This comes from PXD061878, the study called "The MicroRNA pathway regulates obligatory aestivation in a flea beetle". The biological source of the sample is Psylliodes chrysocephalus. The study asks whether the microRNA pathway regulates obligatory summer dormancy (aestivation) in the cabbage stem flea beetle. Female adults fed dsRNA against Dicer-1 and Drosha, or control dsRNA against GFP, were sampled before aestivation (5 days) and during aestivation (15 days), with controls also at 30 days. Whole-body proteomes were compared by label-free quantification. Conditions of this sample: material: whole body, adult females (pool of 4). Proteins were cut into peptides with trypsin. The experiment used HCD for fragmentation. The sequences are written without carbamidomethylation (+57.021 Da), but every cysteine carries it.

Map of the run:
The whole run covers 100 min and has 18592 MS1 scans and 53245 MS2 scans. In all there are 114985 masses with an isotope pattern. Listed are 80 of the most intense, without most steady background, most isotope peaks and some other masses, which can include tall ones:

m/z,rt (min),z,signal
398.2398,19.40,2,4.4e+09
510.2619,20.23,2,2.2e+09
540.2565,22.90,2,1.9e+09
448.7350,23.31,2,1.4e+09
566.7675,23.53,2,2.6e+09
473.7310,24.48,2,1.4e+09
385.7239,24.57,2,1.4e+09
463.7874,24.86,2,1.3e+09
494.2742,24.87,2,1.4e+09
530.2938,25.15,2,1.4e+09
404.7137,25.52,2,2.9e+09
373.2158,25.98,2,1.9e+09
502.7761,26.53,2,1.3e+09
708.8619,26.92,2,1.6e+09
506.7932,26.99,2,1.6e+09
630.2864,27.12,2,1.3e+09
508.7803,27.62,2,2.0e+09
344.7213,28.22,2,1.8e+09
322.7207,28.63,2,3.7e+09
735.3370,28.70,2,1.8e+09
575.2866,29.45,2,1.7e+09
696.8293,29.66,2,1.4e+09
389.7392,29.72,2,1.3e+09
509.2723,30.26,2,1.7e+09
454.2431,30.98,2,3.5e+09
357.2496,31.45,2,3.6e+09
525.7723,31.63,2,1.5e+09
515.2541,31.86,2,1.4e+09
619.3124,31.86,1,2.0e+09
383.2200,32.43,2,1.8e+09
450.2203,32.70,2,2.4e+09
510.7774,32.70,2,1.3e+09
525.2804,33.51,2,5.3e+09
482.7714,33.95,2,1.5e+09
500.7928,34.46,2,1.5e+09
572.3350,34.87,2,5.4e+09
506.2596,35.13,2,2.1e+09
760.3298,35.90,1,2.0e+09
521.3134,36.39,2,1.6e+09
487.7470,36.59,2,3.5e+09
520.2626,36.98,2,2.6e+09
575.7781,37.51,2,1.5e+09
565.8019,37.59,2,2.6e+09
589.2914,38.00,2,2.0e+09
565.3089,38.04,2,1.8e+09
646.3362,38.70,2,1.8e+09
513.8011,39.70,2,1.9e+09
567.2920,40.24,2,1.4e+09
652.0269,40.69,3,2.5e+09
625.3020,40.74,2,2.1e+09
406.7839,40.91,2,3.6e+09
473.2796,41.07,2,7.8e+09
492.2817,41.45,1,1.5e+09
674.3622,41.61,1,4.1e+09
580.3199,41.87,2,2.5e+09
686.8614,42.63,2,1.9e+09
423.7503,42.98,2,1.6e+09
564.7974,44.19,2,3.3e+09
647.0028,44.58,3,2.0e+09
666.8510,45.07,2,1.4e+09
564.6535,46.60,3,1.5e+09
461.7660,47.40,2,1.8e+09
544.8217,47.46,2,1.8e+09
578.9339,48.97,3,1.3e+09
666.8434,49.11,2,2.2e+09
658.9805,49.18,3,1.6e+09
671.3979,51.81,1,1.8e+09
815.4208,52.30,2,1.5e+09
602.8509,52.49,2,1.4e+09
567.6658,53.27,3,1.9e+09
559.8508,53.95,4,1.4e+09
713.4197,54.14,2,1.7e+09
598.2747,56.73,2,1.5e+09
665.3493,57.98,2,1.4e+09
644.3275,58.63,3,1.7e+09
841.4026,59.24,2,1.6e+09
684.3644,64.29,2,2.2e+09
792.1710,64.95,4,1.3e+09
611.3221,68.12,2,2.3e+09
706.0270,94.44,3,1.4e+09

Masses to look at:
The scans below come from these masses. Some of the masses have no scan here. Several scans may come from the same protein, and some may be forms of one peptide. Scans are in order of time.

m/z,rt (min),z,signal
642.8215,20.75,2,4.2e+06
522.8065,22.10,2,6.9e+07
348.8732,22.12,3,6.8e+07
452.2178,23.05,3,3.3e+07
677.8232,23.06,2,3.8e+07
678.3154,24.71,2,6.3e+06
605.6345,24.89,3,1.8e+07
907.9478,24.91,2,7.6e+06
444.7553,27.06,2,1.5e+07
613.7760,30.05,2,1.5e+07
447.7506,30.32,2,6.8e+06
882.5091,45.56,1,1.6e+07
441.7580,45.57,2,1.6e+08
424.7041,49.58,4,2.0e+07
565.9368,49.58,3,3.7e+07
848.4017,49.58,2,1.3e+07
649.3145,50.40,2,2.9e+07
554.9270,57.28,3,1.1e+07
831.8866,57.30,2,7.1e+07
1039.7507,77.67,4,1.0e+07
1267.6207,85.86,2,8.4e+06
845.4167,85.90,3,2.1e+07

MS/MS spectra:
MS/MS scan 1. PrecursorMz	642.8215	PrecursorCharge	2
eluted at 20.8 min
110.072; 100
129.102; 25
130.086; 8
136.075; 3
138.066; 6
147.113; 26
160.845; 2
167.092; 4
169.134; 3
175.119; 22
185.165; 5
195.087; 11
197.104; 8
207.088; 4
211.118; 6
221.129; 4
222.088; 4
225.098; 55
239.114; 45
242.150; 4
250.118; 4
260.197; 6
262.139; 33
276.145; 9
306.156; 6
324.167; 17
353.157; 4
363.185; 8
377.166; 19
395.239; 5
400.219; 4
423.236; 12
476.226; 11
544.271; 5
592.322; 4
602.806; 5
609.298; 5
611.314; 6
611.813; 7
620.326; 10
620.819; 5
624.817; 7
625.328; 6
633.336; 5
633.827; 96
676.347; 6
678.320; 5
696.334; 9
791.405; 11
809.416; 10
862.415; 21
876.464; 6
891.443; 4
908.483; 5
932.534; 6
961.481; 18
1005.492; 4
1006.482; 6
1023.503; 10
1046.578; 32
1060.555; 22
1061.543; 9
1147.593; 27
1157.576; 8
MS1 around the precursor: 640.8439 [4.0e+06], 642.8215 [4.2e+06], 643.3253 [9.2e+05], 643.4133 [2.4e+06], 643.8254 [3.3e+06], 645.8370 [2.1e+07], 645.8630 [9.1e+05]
Candidate: HSVVGESIVDDK (confidence 0.90)
Protein: GH18 domain-containing protein (PSYICH_LOCUS14918, A0A9P0D5I4)
Peak labels: 110.07 = Imm-H, 129.10 = y1-H2O, 130.09 = y1-NH3, 147.11 = y1, 197.10 = a2, 207.09 = b2-H2O, 225.10 = b2, 262.14 = y2, 306.16 = b3-H2O, 324.17 = b3, 377.17 = y3, 395.24 = a4, 423.24 = b4, 609.30 = b6, 633.83 = precursor-H2O++, 676.35 = y6, 678.32 = b7-H2O, 696.33 = b7, 791.41 = b8-H2O, 809.42 = b8, 862.42 = y8, 908.48 = b9, 961.48 = y9, 1005.49 = b10-H2O, 1023.50 = b10, 1060.56 = y10, 1147.59 = y11

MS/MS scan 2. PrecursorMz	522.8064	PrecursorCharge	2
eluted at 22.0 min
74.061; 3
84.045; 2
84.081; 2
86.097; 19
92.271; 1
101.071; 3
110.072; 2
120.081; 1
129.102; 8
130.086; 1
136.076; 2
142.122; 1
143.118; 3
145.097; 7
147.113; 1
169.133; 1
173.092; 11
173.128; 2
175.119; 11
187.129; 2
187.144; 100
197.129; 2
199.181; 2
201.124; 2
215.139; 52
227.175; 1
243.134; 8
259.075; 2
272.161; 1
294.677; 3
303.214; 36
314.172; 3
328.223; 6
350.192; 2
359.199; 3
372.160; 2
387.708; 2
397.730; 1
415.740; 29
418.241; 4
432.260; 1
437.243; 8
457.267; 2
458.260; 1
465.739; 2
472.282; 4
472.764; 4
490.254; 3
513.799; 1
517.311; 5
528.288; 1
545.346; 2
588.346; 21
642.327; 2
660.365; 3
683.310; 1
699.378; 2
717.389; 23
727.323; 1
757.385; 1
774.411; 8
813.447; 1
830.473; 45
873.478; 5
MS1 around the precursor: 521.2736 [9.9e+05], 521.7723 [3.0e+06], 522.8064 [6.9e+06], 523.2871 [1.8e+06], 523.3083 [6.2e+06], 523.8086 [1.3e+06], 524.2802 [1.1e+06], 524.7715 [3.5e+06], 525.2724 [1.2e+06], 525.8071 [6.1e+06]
Candidate: TILEAVDKR (confidence 0.99)
Protein: GH18 domain-containing protein (PSYICH_LOCUS14918, A0A9P0D5I4)
Peak labels: 74.06 = a1, 84.05 = Imm-E-H2O, 84.08 = Imm-K-NH3, 86.10 = Imm-L/I, 175.12 = y1, 187.14 = a2, 197.13 = b2-H2O, 199.18 = internal IL-CO, 215.14 = b2, 227.18 = internal IL, 243.13 = internal LE, 294.68 = y5++, 303.21 = y2, 314.17 = internal LEA, 328.22 = b3, 350.19 = y6-H2O++, 359.20 = y6++, 415.74 = y7++, 418.24 = y3, 457.27 = b4, 472.28 = y8++, 513.80 = precursor-H2O++, 517.31 = y4, 588.35 = y5, 699.38 = y6-H2O, 717.39 = y6, 813.45 = y7-NH3, 830.47 = y7

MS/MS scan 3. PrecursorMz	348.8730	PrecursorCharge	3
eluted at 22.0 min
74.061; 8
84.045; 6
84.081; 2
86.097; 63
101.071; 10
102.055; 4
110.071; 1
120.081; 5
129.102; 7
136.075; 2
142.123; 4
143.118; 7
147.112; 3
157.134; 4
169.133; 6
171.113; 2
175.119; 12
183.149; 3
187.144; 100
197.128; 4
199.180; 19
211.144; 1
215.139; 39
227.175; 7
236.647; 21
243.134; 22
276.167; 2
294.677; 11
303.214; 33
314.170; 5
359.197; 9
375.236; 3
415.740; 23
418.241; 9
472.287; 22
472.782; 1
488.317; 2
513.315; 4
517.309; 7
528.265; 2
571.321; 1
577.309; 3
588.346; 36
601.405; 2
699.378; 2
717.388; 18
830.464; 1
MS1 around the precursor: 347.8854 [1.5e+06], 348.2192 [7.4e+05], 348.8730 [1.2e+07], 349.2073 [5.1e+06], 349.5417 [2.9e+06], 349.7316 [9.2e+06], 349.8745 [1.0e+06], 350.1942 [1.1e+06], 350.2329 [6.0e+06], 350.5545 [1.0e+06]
The same neutral mass as scan 2, at another charge and at about the same time. The peaks in common include scan 2's y3, y4, y5, y5++, y6, y6++, y7++ and y8++.
Candidate: TILEAVDKR (confidence 0.99)
Protein: GH18 domain-containing protein (PSYICH_LOCUS14918, A0A9P0D5I4)
Peak labels: 74.06 = a1, 84.05 = Imm-E-H2O, 84.08 = Imm-K-NH3, 86.10 = Imm-L/I, 102.06 = Imm-E, 143.12 = internal AV-CO, 171.11 = internal AV, 175.12 = y1, 187.14 = a2, 197.13 = b2-H2O, 199.18 = internal IL-CO, 215.14 = b2, 227.18 = internal IL, 243.13 = internal LE, 294.68 = y5++, 303.21 = y2, 314.17 = internal LEA, 359.20 = y6++, 415.74 = y7++, 418.24 = y3, 472.29 = y8++, 517.31 = y4, 571.32 = y5-NH3, 588.35 = y5, 699.38 = y6-H2O, 717.39 = y6

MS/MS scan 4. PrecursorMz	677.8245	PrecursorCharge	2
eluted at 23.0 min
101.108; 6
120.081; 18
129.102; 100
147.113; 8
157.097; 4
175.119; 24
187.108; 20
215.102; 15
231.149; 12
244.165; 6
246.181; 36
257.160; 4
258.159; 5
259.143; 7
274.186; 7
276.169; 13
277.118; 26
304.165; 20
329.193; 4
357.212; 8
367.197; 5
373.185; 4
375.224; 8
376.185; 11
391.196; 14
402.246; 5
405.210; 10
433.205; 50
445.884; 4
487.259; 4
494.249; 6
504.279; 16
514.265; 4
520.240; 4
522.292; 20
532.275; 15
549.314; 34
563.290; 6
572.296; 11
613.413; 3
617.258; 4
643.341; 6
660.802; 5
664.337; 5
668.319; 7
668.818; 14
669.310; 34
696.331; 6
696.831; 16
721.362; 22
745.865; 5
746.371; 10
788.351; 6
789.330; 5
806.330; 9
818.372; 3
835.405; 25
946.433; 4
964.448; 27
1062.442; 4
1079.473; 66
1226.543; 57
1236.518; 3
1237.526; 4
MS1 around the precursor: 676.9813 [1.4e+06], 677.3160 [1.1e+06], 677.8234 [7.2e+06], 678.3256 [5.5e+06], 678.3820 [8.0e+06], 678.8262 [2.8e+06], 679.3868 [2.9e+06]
Candidate: KFDENGDFQVR (confidence 0.99)
Protein: GH18 domain-containing protein (PSYICH_LOCUS14918, A0A9P0D5I4)
Peak labels: 101.11 = a1, 120.08 = Imm-F, 175.12 = y1, 257.16 = y2-NH3, 258.16 = b2-H2O, 259.14 = b2-NH3, 274.19 = y2, 276.17 = b2, 373.19 = b3-H2O, 391.20 = b3, 402.25 = y3, 520.24 = b4, 549.31 = y4, 617.26 = b5-NH3, 664.34 = y5, 668.82 = precursor-H2O++, 669.31 = precursor-NH3++, 721.36 = y6, 806.33 = b7, 818.37 = y7-NH3, 835.41 = y7, 946.43 = y8-H2O, 964.45 = y8, 1062.44 = y9-NH3, 1079.47 = y9, 1226.54 = y10

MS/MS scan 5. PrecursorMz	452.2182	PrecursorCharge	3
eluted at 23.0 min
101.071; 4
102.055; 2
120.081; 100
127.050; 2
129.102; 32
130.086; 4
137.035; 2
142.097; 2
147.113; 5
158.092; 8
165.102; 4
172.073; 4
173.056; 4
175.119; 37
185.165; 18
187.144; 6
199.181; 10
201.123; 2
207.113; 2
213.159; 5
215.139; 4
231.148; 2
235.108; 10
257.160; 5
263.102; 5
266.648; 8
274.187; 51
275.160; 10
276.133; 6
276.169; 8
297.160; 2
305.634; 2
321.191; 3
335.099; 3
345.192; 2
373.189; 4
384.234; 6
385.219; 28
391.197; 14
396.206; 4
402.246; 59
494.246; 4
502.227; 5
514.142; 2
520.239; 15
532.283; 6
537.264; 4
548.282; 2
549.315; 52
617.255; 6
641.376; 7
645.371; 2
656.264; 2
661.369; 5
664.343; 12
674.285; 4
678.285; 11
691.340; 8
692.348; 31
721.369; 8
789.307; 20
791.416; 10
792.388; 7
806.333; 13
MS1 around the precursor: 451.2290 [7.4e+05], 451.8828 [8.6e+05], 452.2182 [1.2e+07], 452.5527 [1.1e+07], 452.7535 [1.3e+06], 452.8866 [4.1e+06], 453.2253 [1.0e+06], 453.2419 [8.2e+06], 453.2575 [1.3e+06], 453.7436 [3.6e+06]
Same neutral mass as scan 4, in a different charge state and at about the same time. Shared peaks include scan 4's b4, b7, y1, y2, y3, y4, y5 and y6.
Candidate: KFDENGDFQVR (confidence 0.99)
Protein: GH18 domain-containing protein (PSYICH_LOCUS14918, A0A9P0D5I4)
Peak labels: 101.07 = Imm-Q, 102.06 = Imm-E, 120.08 = Imm-F, 158.09 = y1-NH3, 172.07 = internal NG, 173.06 = internal GD, 175.12 = y1, 235.11 = internal FD-CO, 257.16 = y2-NH3, 263.10 = internal FD, 266.65 = y4-NH3++, 274.19 = y2, 275.16 = y4++, 276.13 = internal FQ, 276.17 = b2, 373.19 = b3-H2O, 384.23 = y3-H2O, 385.22 = y3-NH3, 391.20 = b3, 402.25 = y3, 502.23 = b4-H2O, 520.24 = b4, 532.28 = y4-NH3, 549.32 = y4, 617.26 = b5-NH3, 664.34 = y5, 674.29 = b6-NH3, 721.37 = y6, 789.31 = b7-NH3, 806.33 = b7

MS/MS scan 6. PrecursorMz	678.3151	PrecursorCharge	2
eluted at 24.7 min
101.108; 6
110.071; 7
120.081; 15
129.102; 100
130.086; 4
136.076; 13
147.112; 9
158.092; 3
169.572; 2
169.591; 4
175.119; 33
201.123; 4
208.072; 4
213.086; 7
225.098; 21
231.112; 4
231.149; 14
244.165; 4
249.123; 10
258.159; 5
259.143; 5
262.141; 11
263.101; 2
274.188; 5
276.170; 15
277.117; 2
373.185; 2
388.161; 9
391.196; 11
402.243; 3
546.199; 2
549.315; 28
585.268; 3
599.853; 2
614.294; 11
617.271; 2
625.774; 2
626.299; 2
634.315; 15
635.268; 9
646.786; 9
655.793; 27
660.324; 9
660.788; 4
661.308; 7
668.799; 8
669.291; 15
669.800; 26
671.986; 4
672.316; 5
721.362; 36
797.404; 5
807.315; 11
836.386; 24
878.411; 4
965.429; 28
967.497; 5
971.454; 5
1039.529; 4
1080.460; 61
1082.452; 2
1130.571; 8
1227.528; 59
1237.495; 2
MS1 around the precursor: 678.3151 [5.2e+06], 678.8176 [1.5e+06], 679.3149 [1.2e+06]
Against scan 4, the neutral mass is about 0.98 Da heavier. Shared peaks include scan 4's b2, b3, y1, y2, y3, y4 and y6. Shifted by that mass: scan 4's b7 to 807.32, y7 to 836.39, y8 to 965.43, y9 to 1080.46, y10 to 1227.53.
Candidate: KFDEN[Deamidated]GDFQVR (confidence 0.99)
Protein: GH18 domain-containing protein (PSYICH_LOCUS14918, A0A9P0D5I4)
Peak labels: 101.11 = a1, 120.08 = Imm-F, 158.09 = y1-NH3, 175.12 = y1, 258.16 = b2-H2O, 259.14 = b2-NH3, 263.10 = internal FD, 274.19 = y2, 276.17 = b2, 373.19 = b3-H2O, 391.20 = b3, 402.24 = y3, 549.32 = y4, 635.27 = b5, 669.80 = precursor-NH3++, 721.36 = y6, 807.32 = b7, 836.39 = y7, 965.43 = y8, 1080.46 = y9, 1082.45 = b9, 1227.53 = y10

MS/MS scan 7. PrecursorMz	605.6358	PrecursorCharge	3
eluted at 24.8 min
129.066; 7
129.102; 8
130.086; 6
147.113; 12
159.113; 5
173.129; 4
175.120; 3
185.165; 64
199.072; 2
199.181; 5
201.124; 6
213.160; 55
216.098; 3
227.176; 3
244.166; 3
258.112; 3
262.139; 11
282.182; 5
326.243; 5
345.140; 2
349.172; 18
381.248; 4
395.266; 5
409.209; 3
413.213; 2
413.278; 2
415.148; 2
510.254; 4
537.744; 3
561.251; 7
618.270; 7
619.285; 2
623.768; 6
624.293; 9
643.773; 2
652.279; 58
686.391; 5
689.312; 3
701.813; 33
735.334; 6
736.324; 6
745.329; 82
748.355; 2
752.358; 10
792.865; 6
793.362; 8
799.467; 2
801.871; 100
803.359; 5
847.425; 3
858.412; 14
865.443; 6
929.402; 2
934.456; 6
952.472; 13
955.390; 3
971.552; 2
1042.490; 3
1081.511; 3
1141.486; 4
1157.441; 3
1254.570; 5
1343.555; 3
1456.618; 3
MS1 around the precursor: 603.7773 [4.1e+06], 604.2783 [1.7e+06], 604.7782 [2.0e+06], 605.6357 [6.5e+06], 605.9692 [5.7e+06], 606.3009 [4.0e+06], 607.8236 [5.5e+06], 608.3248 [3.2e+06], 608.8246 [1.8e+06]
Candidate: VLLSVGGDRDNAGPDSDK (confidence 0.99)
Protein: GH18 domain-containing protein (PSYICH_LOCUS14918, A0A9P0D5I4)
Peak labels: 129.07 = internal AG, 129.10 = y1-H2O, 130.09 = y1-NH3, 147.11 = y1, 173.13 = internal LS-CO, 185.17 = a2, 199.18 = internal LL-CO, 201.12 = internal LS, 213.16 = b2, 227.18 = internal LL, 262.14 = y2, 326.24 = b3, 349.17 = y3, 395.27 = b4-H2O, 413.28 = b4, 415.15 = internal PDSD, 537.74 = y10++, 561.25 = y5, 618.27 = y6, 623.77 = y12++, 652.28 = y13++, 689.31 = y7, 701.81 = y14++, 736.32 = y15-H2O++, 745.33 = y15++, 792.87 = y16-H2O++, 793.36 = y16-NH3++, 801.87 = y16++, 803.36 = y8, 858.41 = y17++

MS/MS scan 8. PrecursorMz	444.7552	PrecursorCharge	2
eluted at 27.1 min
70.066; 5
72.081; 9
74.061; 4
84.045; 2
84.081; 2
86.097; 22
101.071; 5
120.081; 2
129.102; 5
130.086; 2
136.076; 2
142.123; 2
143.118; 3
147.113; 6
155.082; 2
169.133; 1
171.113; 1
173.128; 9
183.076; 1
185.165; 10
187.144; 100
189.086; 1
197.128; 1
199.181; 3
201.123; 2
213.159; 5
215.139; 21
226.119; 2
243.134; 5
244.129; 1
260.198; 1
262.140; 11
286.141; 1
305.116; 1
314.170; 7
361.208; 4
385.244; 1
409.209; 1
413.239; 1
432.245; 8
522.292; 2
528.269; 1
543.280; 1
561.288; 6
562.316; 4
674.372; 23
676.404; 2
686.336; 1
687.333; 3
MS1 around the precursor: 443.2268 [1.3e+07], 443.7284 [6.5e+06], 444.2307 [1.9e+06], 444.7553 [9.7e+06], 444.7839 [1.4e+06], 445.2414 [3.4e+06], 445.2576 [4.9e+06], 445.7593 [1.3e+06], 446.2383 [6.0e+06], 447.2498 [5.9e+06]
Against scan 3, this peptide measures about 156.10 Da lighter. The peaks in common include that scan's b2. Shifted by that mass: that scan's y2 to 147.11 (y1 here), y3 to 262.14 (y2 here), y4 to 361.21 (y3 here), y5 to 432.25 (y4 here), y6 to 561.29 (y5 here).
Candidate: TILEAVDK (confidence 0.99)
Protein: GH18 domain-containing protein (PSYICH_LOCUS14918, A0A9P0D5I4)
Peak labels: 72.08 = Imm-V, 74.06 = a1, 84.05 = Imm-E-H2O, 84.08 = Imm-K-NH3, 86.10 = Imm-L/I, 129.10 = y1-H2O, 130.09 = y1-NH3, 143.12 = internal AV-CO, 147.11 = y1, 171.11 = internal AV, 187.14 = a2, 197.13 = b2-H2O, 215.14 = b2, 243.13 = internal LE, 244.13 = y2-H2O, 262.14 = y2, 286.14 = internal AVD, 314.17 = internal LEA, 361.21 = y3, 413.24 = internal LEAV, 432.25 = y4, 543.28 = y5-H2O, 561.29 = y5, 674.37 = y6

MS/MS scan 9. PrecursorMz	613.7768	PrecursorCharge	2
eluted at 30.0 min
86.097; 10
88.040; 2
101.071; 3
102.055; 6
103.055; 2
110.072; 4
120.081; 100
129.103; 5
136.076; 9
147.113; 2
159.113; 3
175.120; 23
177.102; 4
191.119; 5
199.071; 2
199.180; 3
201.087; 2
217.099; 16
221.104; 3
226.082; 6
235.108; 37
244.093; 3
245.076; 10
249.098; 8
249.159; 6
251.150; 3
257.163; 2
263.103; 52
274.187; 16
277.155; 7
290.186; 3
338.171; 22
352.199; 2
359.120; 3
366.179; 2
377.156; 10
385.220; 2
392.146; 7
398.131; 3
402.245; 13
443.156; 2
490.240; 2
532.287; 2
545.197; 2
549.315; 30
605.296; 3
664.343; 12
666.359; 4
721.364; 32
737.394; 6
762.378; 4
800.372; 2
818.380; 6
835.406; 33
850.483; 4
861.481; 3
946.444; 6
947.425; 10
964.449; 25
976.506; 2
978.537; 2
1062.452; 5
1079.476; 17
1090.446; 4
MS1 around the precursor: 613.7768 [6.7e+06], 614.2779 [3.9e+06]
Against scan 5, the neutral mass is about 128.09 Da lighter. Recurring here: scan 5's y1, y2, y3, y4, y5 and y6. Shifted by that mass: that scan's b3 to 263.10 (b2 here), b4 to 392.15 (b3 here).
Candidate: FDENGDFQVR (confidence 0.99)
Protein: GH18 domain-containing protein (PSYICH_LOCUS14918, A0A9P0D5I4)
Peak labels: 88.04 = Imm-D, 101.07 = Imm-Q, 102.06 = Imm-E, 120.08 = Imm-F, 175.12 = y1, 226.08 = internal EN-H2O, 235.11 = a2, 244.09 = internal EN, 245.08 = internal DE, 257.16 = y2-NH3, 263.10 = b2, 274.19 = y2, 359.12 = internal DEN, 385.22 = y3-NH3, 392.15 = b3, 402.25 = y3, 532.29 = y4-NH3, 545.20 = b5-H2O, 549.32 = y4, 664.34 = y5, 721.36 = y6, 818.38 = y7-NH3, 835.41 = y7, 946.44 = y8-H2O, 947.43 = y8-NH3, 964.45 = y8, 1062.45 = y9-NH3, 1079.48 = y9

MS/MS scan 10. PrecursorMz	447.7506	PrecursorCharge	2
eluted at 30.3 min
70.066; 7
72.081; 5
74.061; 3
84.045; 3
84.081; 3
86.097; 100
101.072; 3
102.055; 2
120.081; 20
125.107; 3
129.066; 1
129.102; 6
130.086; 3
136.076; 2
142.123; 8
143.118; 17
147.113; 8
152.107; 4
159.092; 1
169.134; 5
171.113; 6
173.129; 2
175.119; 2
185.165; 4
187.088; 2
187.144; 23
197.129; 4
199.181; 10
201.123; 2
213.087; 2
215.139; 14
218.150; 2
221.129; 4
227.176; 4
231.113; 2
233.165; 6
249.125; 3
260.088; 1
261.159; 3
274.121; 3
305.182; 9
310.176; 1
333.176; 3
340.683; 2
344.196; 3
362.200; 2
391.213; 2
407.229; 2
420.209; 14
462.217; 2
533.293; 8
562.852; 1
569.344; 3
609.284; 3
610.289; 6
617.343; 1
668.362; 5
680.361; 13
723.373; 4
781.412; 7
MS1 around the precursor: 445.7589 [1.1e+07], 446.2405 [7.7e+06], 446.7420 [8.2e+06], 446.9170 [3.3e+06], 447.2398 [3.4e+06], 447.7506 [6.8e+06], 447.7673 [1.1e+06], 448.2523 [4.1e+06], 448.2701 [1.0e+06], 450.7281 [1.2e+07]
Candidate: LTFIN[Deamidated]SAK (confidence 0.99)
Protein: GH18 domain-containing protein (PSYICH_LOCUS14918, A0A9P0D5I4)
Peak labels: 74.06 = Imm-T, 84.08 = Imm-K-NH3, 86.10 = Imm-L/I, 120.08 = Imm-F, 129.10 = y1-H2O, 130.09 = y1-NH3, 147.11 = y1, 187.14 = a2, 197.13 = b2-H2O, 201.12 = y2-NH3, 215.14 = b2, 218.15 = y2, 221.13 = internal TF-CO, 231.11 = internal TF-H2O, 233.17 = internal FI-CO, 249.13 = internal TF, 261.16 = internal FI, 305.18 = y3, 340.68 = y6++, 344.20 = b3-H2O, 420.21 = y4, 533.29 = y5, 680.36 = y6, 781.41 = y7

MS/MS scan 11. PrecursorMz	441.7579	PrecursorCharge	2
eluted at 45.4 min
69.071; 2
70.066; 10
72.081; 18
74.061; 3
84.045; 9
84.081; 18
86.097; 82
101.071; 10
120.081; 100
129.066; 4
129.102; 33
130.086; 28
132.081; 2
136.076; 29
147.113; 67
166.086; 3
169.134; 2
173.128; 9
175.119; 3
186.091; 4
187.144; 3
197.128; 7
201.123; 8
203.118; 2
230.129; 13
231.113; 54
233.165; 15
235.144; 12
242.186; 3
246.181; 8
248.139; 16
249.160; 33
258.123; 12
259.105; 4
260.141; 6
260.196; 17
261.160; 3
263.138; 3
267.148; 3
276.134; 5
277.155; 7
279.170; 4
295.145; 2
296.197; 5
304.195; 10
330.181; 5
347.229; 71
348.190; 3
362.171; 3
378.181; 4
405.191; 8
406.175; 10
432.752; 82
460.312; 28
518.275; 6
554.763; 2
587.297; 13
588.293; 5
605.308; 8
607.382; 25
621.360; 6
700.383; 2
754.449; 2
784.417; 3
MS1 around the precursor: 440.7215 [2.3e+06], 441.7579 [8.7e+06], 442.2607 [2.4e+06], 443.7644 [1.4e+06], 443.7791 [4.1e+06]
Candidate: QFFISIK (confidence 0.99)
Protein: GH18 domain-containing protein (PSYICH_LOCUS14918, A0A9P0D5I4)
Peak labels: 84.05 = Imm-Q-NH3, 84.08 = Imm-K-NH3, 86.10 = Imm-L/I, 101.07 = a1, 120.08 = Imm-F, 129.10 = y1-H2O, 130.09 = y1-NH3, 147.11 = y1, 173.13 = internal IS-CO, 201.12 = internal IS, 233.17 = internal FI-CO, 242.19 = y2-H2O, 248.14 = a2, 258.12 = b2-H2O, 259.11 = b2-NH3, 260.20 = y2, 261.16 = internal FI, 267.15 = internal FF-CO, 276.13 = b2, 295.15 = internal FF, 304.20 = y5++, 330.18 = internal FIS-H2O, 347.23 = y3, 348.19 = internal FIS, 405.19 = b3-H2O, 406.18 = b3-NH3, 432.75 = precursor-H2O++, 460.31 = y4, 518.28 = b4-H2O, 605.31 = b5-H2O, 607.38 = y5, 754.45 = y6

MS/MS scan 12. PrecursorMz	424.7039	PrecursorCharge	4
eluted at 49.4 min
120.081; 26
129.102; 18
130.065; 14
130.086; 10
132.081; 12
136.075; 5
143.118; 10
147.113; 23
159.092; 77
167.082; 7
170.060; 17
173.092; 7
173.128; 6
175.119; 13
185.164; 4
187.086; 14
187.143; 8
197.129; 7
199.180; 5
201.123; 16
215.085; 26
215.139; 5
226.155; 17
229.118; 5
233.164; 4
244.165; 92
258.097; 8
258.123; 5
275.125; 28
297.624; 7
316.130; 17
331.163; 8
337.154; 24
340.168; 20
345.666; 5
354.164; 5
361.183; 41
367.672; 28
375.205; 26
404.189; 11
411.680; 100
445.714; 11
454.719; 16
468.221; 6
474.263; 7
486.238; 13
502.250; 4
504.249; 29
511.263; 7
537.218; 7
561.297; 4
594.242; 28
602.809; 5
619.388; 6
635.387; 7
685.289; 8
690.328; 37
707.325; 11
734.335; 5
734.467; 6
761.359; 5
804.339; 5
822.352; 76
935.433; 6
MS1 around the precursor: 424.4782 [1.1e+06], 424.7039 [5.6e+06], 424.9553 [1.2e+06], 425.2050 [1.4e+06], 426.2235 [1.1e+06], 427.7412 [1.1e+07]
Candidate: HHFDGIDLAWEMPK (confidence 0.99)
Protein: GH18 domain-containing protein (PSYICH_LOCUS14918, A0A9P0D5I4)
Peak labels: 120.08 = Imm-F, 129.10 = y1-H2O, 130.09 = y1-NH3, 147.11 = y1, 159.09 = Imm-W, 201.12 = internal ID-CO, 226.16 = y2-H2O, 229.12 = internal ID, 244.17 = y2, 258.12 = internal AW, 275.13 = b2, 297.62 = b5++, 316.13 = internal WE, 337.15 = y5-NH3++, 345.67 = y5++, 354.16 = b6++, 375.21 = y3, 411.68 = b7++, 468.22 = b8++, 486.24 = y4-H2O, 504.25 = y4, 537.22 = b4, 594.24 = b5, 690.33 = y5, 707.33 = b6, 761.36 = y6, 804.34 = b7-H2O, 822.35 = b7, 935.43 = b8

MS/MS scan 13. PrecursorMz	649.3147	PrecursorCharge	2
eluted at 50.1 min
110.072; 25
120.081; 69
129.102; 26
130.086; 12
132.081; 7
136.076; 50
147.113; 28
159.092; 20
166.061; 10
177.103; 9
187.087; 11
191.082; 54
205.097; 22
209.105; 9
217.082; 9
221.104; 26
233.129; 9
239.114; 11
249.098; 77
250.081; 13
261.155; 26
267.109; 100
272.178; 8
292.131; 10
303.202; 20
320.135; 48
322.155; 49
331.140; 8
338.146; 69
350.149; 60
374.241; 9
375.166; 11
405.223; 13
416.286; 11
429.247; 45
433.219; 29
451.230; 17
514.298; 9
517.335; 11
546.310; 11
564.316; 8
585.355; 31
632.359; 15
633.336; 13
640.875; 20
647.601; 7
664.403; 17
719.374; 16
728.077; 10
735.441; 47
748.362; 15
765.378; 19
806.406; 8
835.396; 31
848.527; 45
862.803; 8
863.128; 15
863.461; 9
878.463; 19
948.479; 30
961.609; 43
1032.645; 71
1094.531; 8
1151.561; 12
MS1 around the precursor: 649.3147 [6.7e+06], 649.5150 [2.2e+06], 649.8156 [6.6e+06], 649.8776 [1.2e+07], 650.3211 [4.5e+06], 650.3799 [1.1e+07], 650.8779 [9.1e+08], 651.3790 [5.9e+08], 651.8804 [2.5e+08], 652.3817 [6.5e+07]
Candidate: YWLSN[Deamidated]GFPANK (confidence 0.99)
Protein: GH18 domain-containing protein (PSYICH_LOCUS14918, A0A9P0D5I4)
Peak labels: 120.08 = Imm-F, 129.10 = y1-H2O, 130.09 = y1-NH3, 136.08 = Imm-Y, 147.11 = y1, 159.09 = Imm-W, 261.16 = y2, 322.16 = a2, 350.15 = b2, 429.25 = y4, 633.34 = y6, 748.36 = y7, 835.40 = y8, 948.48 = y9

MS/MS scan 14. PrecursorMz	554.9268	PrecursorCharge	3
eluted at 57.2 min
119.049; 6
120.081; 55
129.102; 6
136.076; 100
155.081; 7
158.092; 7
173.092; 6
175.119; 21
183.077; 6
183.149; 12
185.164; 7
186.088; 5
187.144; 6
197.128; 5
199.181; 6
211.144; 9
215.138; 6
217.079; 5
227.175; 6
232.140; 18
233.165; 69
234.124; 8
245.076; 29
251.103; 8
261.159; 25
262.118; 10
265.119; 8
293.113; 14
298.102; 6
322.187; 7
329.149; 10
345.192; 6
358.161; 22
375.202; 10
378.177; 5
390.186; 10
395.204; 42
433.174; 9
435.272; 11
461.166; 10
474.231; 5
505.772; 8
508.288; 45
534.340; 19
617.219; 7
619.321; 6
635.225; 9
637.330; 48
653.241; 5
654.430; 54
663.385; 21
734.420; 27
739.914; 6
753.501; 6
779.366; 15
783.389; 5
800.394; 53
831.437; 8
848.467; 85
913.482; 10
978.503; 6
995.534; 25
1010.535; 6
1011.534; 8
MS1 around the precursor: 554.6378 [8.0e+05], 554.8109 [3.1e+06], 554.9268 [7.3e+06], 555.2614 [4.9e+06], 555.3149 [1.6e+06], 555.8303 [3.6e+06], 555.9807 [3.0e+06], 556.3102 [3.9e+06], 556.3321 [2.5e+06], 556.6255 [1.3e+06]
Candidate: EADYSSPLYEIYGR (confidence 0.99)
Protein: GH18 domain-containing protein (PSYICH_LOCUS14918, A0A9P0D5I4)
Peak labels: 136.08 = Imm-Y, 158.09 = y1-NH3, 173.09 = a2, 175.12 = y1, 183.08 = b2-H2O, 232.14 = y2, 298.10 = b3-H2O, 378.18 = y3-NH3, 395.20 = y3, 461.17 = b4-H2O, 505.77 = y8++, 508.29 = y4, 619.32 = y5-H2O, 635.23 = b6-H2O, 637.33 = y5, 653.24 = b6, 800.39 = y6, 913.48 = y7, 1010.54 = y8

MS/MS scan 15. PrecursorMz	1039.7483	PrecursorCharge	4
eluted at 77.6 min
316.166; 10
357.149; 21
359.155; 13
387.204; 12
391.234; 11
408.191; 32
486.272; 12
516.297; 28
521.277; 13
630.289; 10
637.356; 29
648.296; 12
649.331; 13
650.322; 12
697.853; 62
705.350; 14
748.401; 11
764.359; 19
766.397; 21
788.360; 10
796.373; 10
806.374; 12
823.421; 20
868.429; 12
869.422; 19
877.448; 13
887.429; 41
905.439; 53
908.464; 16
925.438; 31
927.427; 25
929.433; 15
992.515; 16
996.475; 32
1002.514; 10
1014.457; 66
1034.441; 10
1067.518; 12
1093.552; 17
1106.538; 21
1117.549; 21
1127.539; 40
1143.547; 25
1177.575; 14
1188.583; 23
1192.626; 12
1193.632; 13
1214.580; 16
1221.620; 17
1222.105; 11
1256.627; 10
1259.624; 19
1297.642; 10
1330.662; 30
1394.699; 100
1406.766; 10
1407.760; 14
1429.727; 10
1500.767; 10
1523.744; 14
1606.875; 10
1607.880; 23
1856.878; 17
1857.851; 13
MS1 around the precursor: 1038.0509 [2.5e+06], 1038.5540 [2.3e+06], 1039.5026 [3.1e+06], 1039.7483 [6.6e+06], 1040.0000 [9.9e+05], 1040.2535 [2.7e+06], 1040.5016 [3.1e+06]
Candidate: MTSASGITGVPPLTIDEGPGEAGTYTQEPGLLSYNEICTK selected as M+1 (confidence 0.85)
Protein: GH18 domain-containing protein (PSYICH_LOCUS14918, A0A9P0D5I4)
Peak labels: 359.16 = internal TQE, 408.19 = y3, 521.28 = y4, 630.29 = b7-H2O, 637.36 = internal PPLTID, 648.30 = b7, 649.33 = y11++, 650.32 = y5, 697.85 = y12++, 764.36 = y6, 788.36 = b9-H2O, 806.37 = b9, 877.45 = a10, 887.43 = b10-H2O, 905.44 = b10, 927.43 = y7, 1014.46 = y8, 1127.54 = y9, 1214.58 = y22++, 1297.64 = y11, 1394.70 = y12, 1523.74 = y13

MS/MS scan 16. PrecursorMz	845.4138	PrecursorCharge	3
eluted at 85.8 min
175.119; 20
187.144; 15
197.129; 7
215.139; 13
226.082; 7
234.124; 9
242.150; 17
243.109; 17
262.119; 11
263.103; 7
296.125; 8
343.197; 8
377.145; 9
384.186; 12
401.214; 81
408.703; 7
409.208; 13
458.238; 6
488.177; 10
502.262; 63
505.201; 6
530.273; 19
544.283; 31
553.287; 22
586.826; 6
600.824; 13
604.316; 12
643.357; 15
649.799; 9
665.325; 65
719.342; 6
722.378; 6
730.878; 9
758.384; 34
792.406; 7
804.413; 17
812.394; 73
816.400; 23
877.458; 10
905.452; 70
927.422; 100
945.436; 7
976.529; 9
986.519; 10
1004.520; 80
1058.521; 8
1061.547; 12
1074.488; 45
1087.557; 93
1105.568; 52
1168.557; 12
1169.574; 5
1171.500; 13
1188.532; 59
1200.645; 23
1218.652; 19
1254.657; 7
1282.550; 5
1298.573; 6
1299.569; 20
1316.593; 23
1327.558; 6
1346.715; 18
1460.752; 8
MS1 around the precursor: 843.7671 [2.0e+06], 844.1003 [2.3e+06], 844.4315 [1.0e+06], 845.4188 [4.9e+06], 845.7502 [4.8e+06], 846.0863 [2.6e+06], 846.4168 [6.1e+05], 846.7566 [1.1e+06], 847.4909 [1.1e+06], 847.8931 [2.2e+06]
Candidate: [Gln->pyro-Glu]-QLAPHLDFVTLQNFDFYTPER (confidence 0.99)
Protein: GH18 domain-containing protein (PSYICH_LOCUS14918, A0A9P0D5I4)
Peak labels: 175.12 = y1, 187.14 = internal TL-CO, 197.13 = a2, 215.14 = internal TL, 234.12 = internal NF-CO, 242.15 = internal LQ, 243.11 = internal QN, 262.12 = internal NF, 263.10 = internal DF, 343.20 = internal TLQ, 377.15 = internal NFD, 384.19 = y3-NH3, 401.21 = y3, 502.26 = y4, 505.20 = internal QNFD, 530.27 = b5, 544.28 = b10-H2O++, 553.29 = b10++, 600.82 = b11-H2O++, 643.36 = b6, 649.80 = y10-H2O++, 665.33 = y5, 730.88 = b13++, 758.38 = b7, 804.41 = b14++, 812.39 = y6, 877.46 = a8, 905.45 = b8, 927.42 = y7, 976.53 = a9, 1004.52 = b9, 1058.52 = b18-H2O++, 1074.49 = y8, 1087.56 = b10-H2O, 1105.57 = b10, 1171.50 = y9-NH3, 1188.53 = y9, 1200.65 = b11-H2O, 1218.65 = b11, 1298.57 = y10-H2O, 1299.57 = y10-NH3, 1316.59 = y10, 1346.72 = b12, 1460.75 = b13

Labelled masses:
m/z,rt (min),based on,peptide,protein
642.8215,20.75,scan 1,HSVVGESIVDDK,GH18 domain-containing protein (A0A9P0D5I4)
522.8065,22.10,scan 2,TILEAVDKR,GH18 domain-containing protein (A0A9P0D5I4)
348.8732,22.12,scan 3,TILEAVDKR,GH18 domain-containing protein (A0A9P0D5I4)
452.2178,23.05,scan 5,KFDENGDFQVR,GH18 domain-containing protein (A0A9P0D5I4)
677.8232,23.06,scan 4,KFDENGDFQVR,GH18 domain-containing protein (A0A9P0D5I4)
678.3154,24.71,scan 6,KFDEN[Deamidated]GDFQVR,GH18 domain-containing protein (A0A9P0D5I4)
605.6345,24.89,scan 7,VLLSVGGDRDNAGPDSDK,GH18 domain-containing protein (A0A9P0D5I4)
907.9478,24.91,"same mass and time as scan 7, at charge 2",VLLSVGGDRDNAGPDSDK,GH18 domain-containing protein (A0A9P0D5I4)
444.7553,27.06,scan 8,TILEAVDK,GH18 domain-containing protein (A0A9P0D5I4)
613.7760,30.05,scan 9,FDENGDFQVR,GH18 domain-containing protein (A0A9P0D5I4)
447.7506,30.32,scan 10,LTFIN[Deamidated]SAK,GH18 domain-containing protein (A0A9P0D5I4)
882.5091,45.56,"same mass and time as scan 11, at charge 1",QFFISIK,GH18 domain-containing protein (A0A9P0D5I4)
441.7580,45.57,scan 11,QFFISIK,GH18 domain-containing protein (A0A9P0D5I4)
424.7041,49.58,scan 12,HHFDGIDLAWEMPK,GH18 domain-containing protein (A0A9P0D5I4)
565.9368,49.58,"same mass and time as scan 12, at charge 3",HHFDGIDLAWEMPK,GH18 domain-containing protein (A0A9P0D5I4)
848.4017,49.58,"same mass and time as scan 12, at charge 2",HHFDGIDLAWEMPK,GH18 domain-containing protein (A0A9P0D5I4)
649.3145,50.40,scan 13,YWLSN[Deamidated]GFPANK,GH18 domain-containing protein (A0A9P0D5I4)
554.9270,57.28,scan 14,EADYSSPLYEIYGR,GH18 domain-containing protein (A0A9P0D5I4)
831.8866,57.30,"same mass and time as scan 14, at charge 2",EADYSSPLYEIYGR,GH18 domain-containing protein (A0A9P0D5I4)
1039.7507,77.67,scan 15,MTSASGITGVPPLTIDEGPGEAGTYTQEPGLLSYNEICTK selected as M+1,GH18 domain-containing protein (A0A9P0D5I4)
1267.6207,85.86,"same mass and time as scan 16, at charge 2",[Gln->pyro-Glu]-QLAPHLDFVTLQNFDFYTPER,GH18 domain-containing protein (A0A9P0D5I4)
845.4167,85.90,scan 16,[Gln->pyro-Glu]-QLAPHLDFVTLQNFDFYTPER,GH18 domain-containing protein (A0A9P0D5I4)

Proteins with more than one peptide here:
- Scans 1, 2, 3, 4, 5, 6, 7, 8, 9, 10, 11, 12, 13, 14, 15 and 16: 13 peptides of GH18 domain-containing protein (PSYICH_LOCUS14918, A0A9P0D5I4). These scans cover residues 130-147, 153-169, 175-188, 200-218, 262-282, 286-321 and 335-374 of its 484 residues.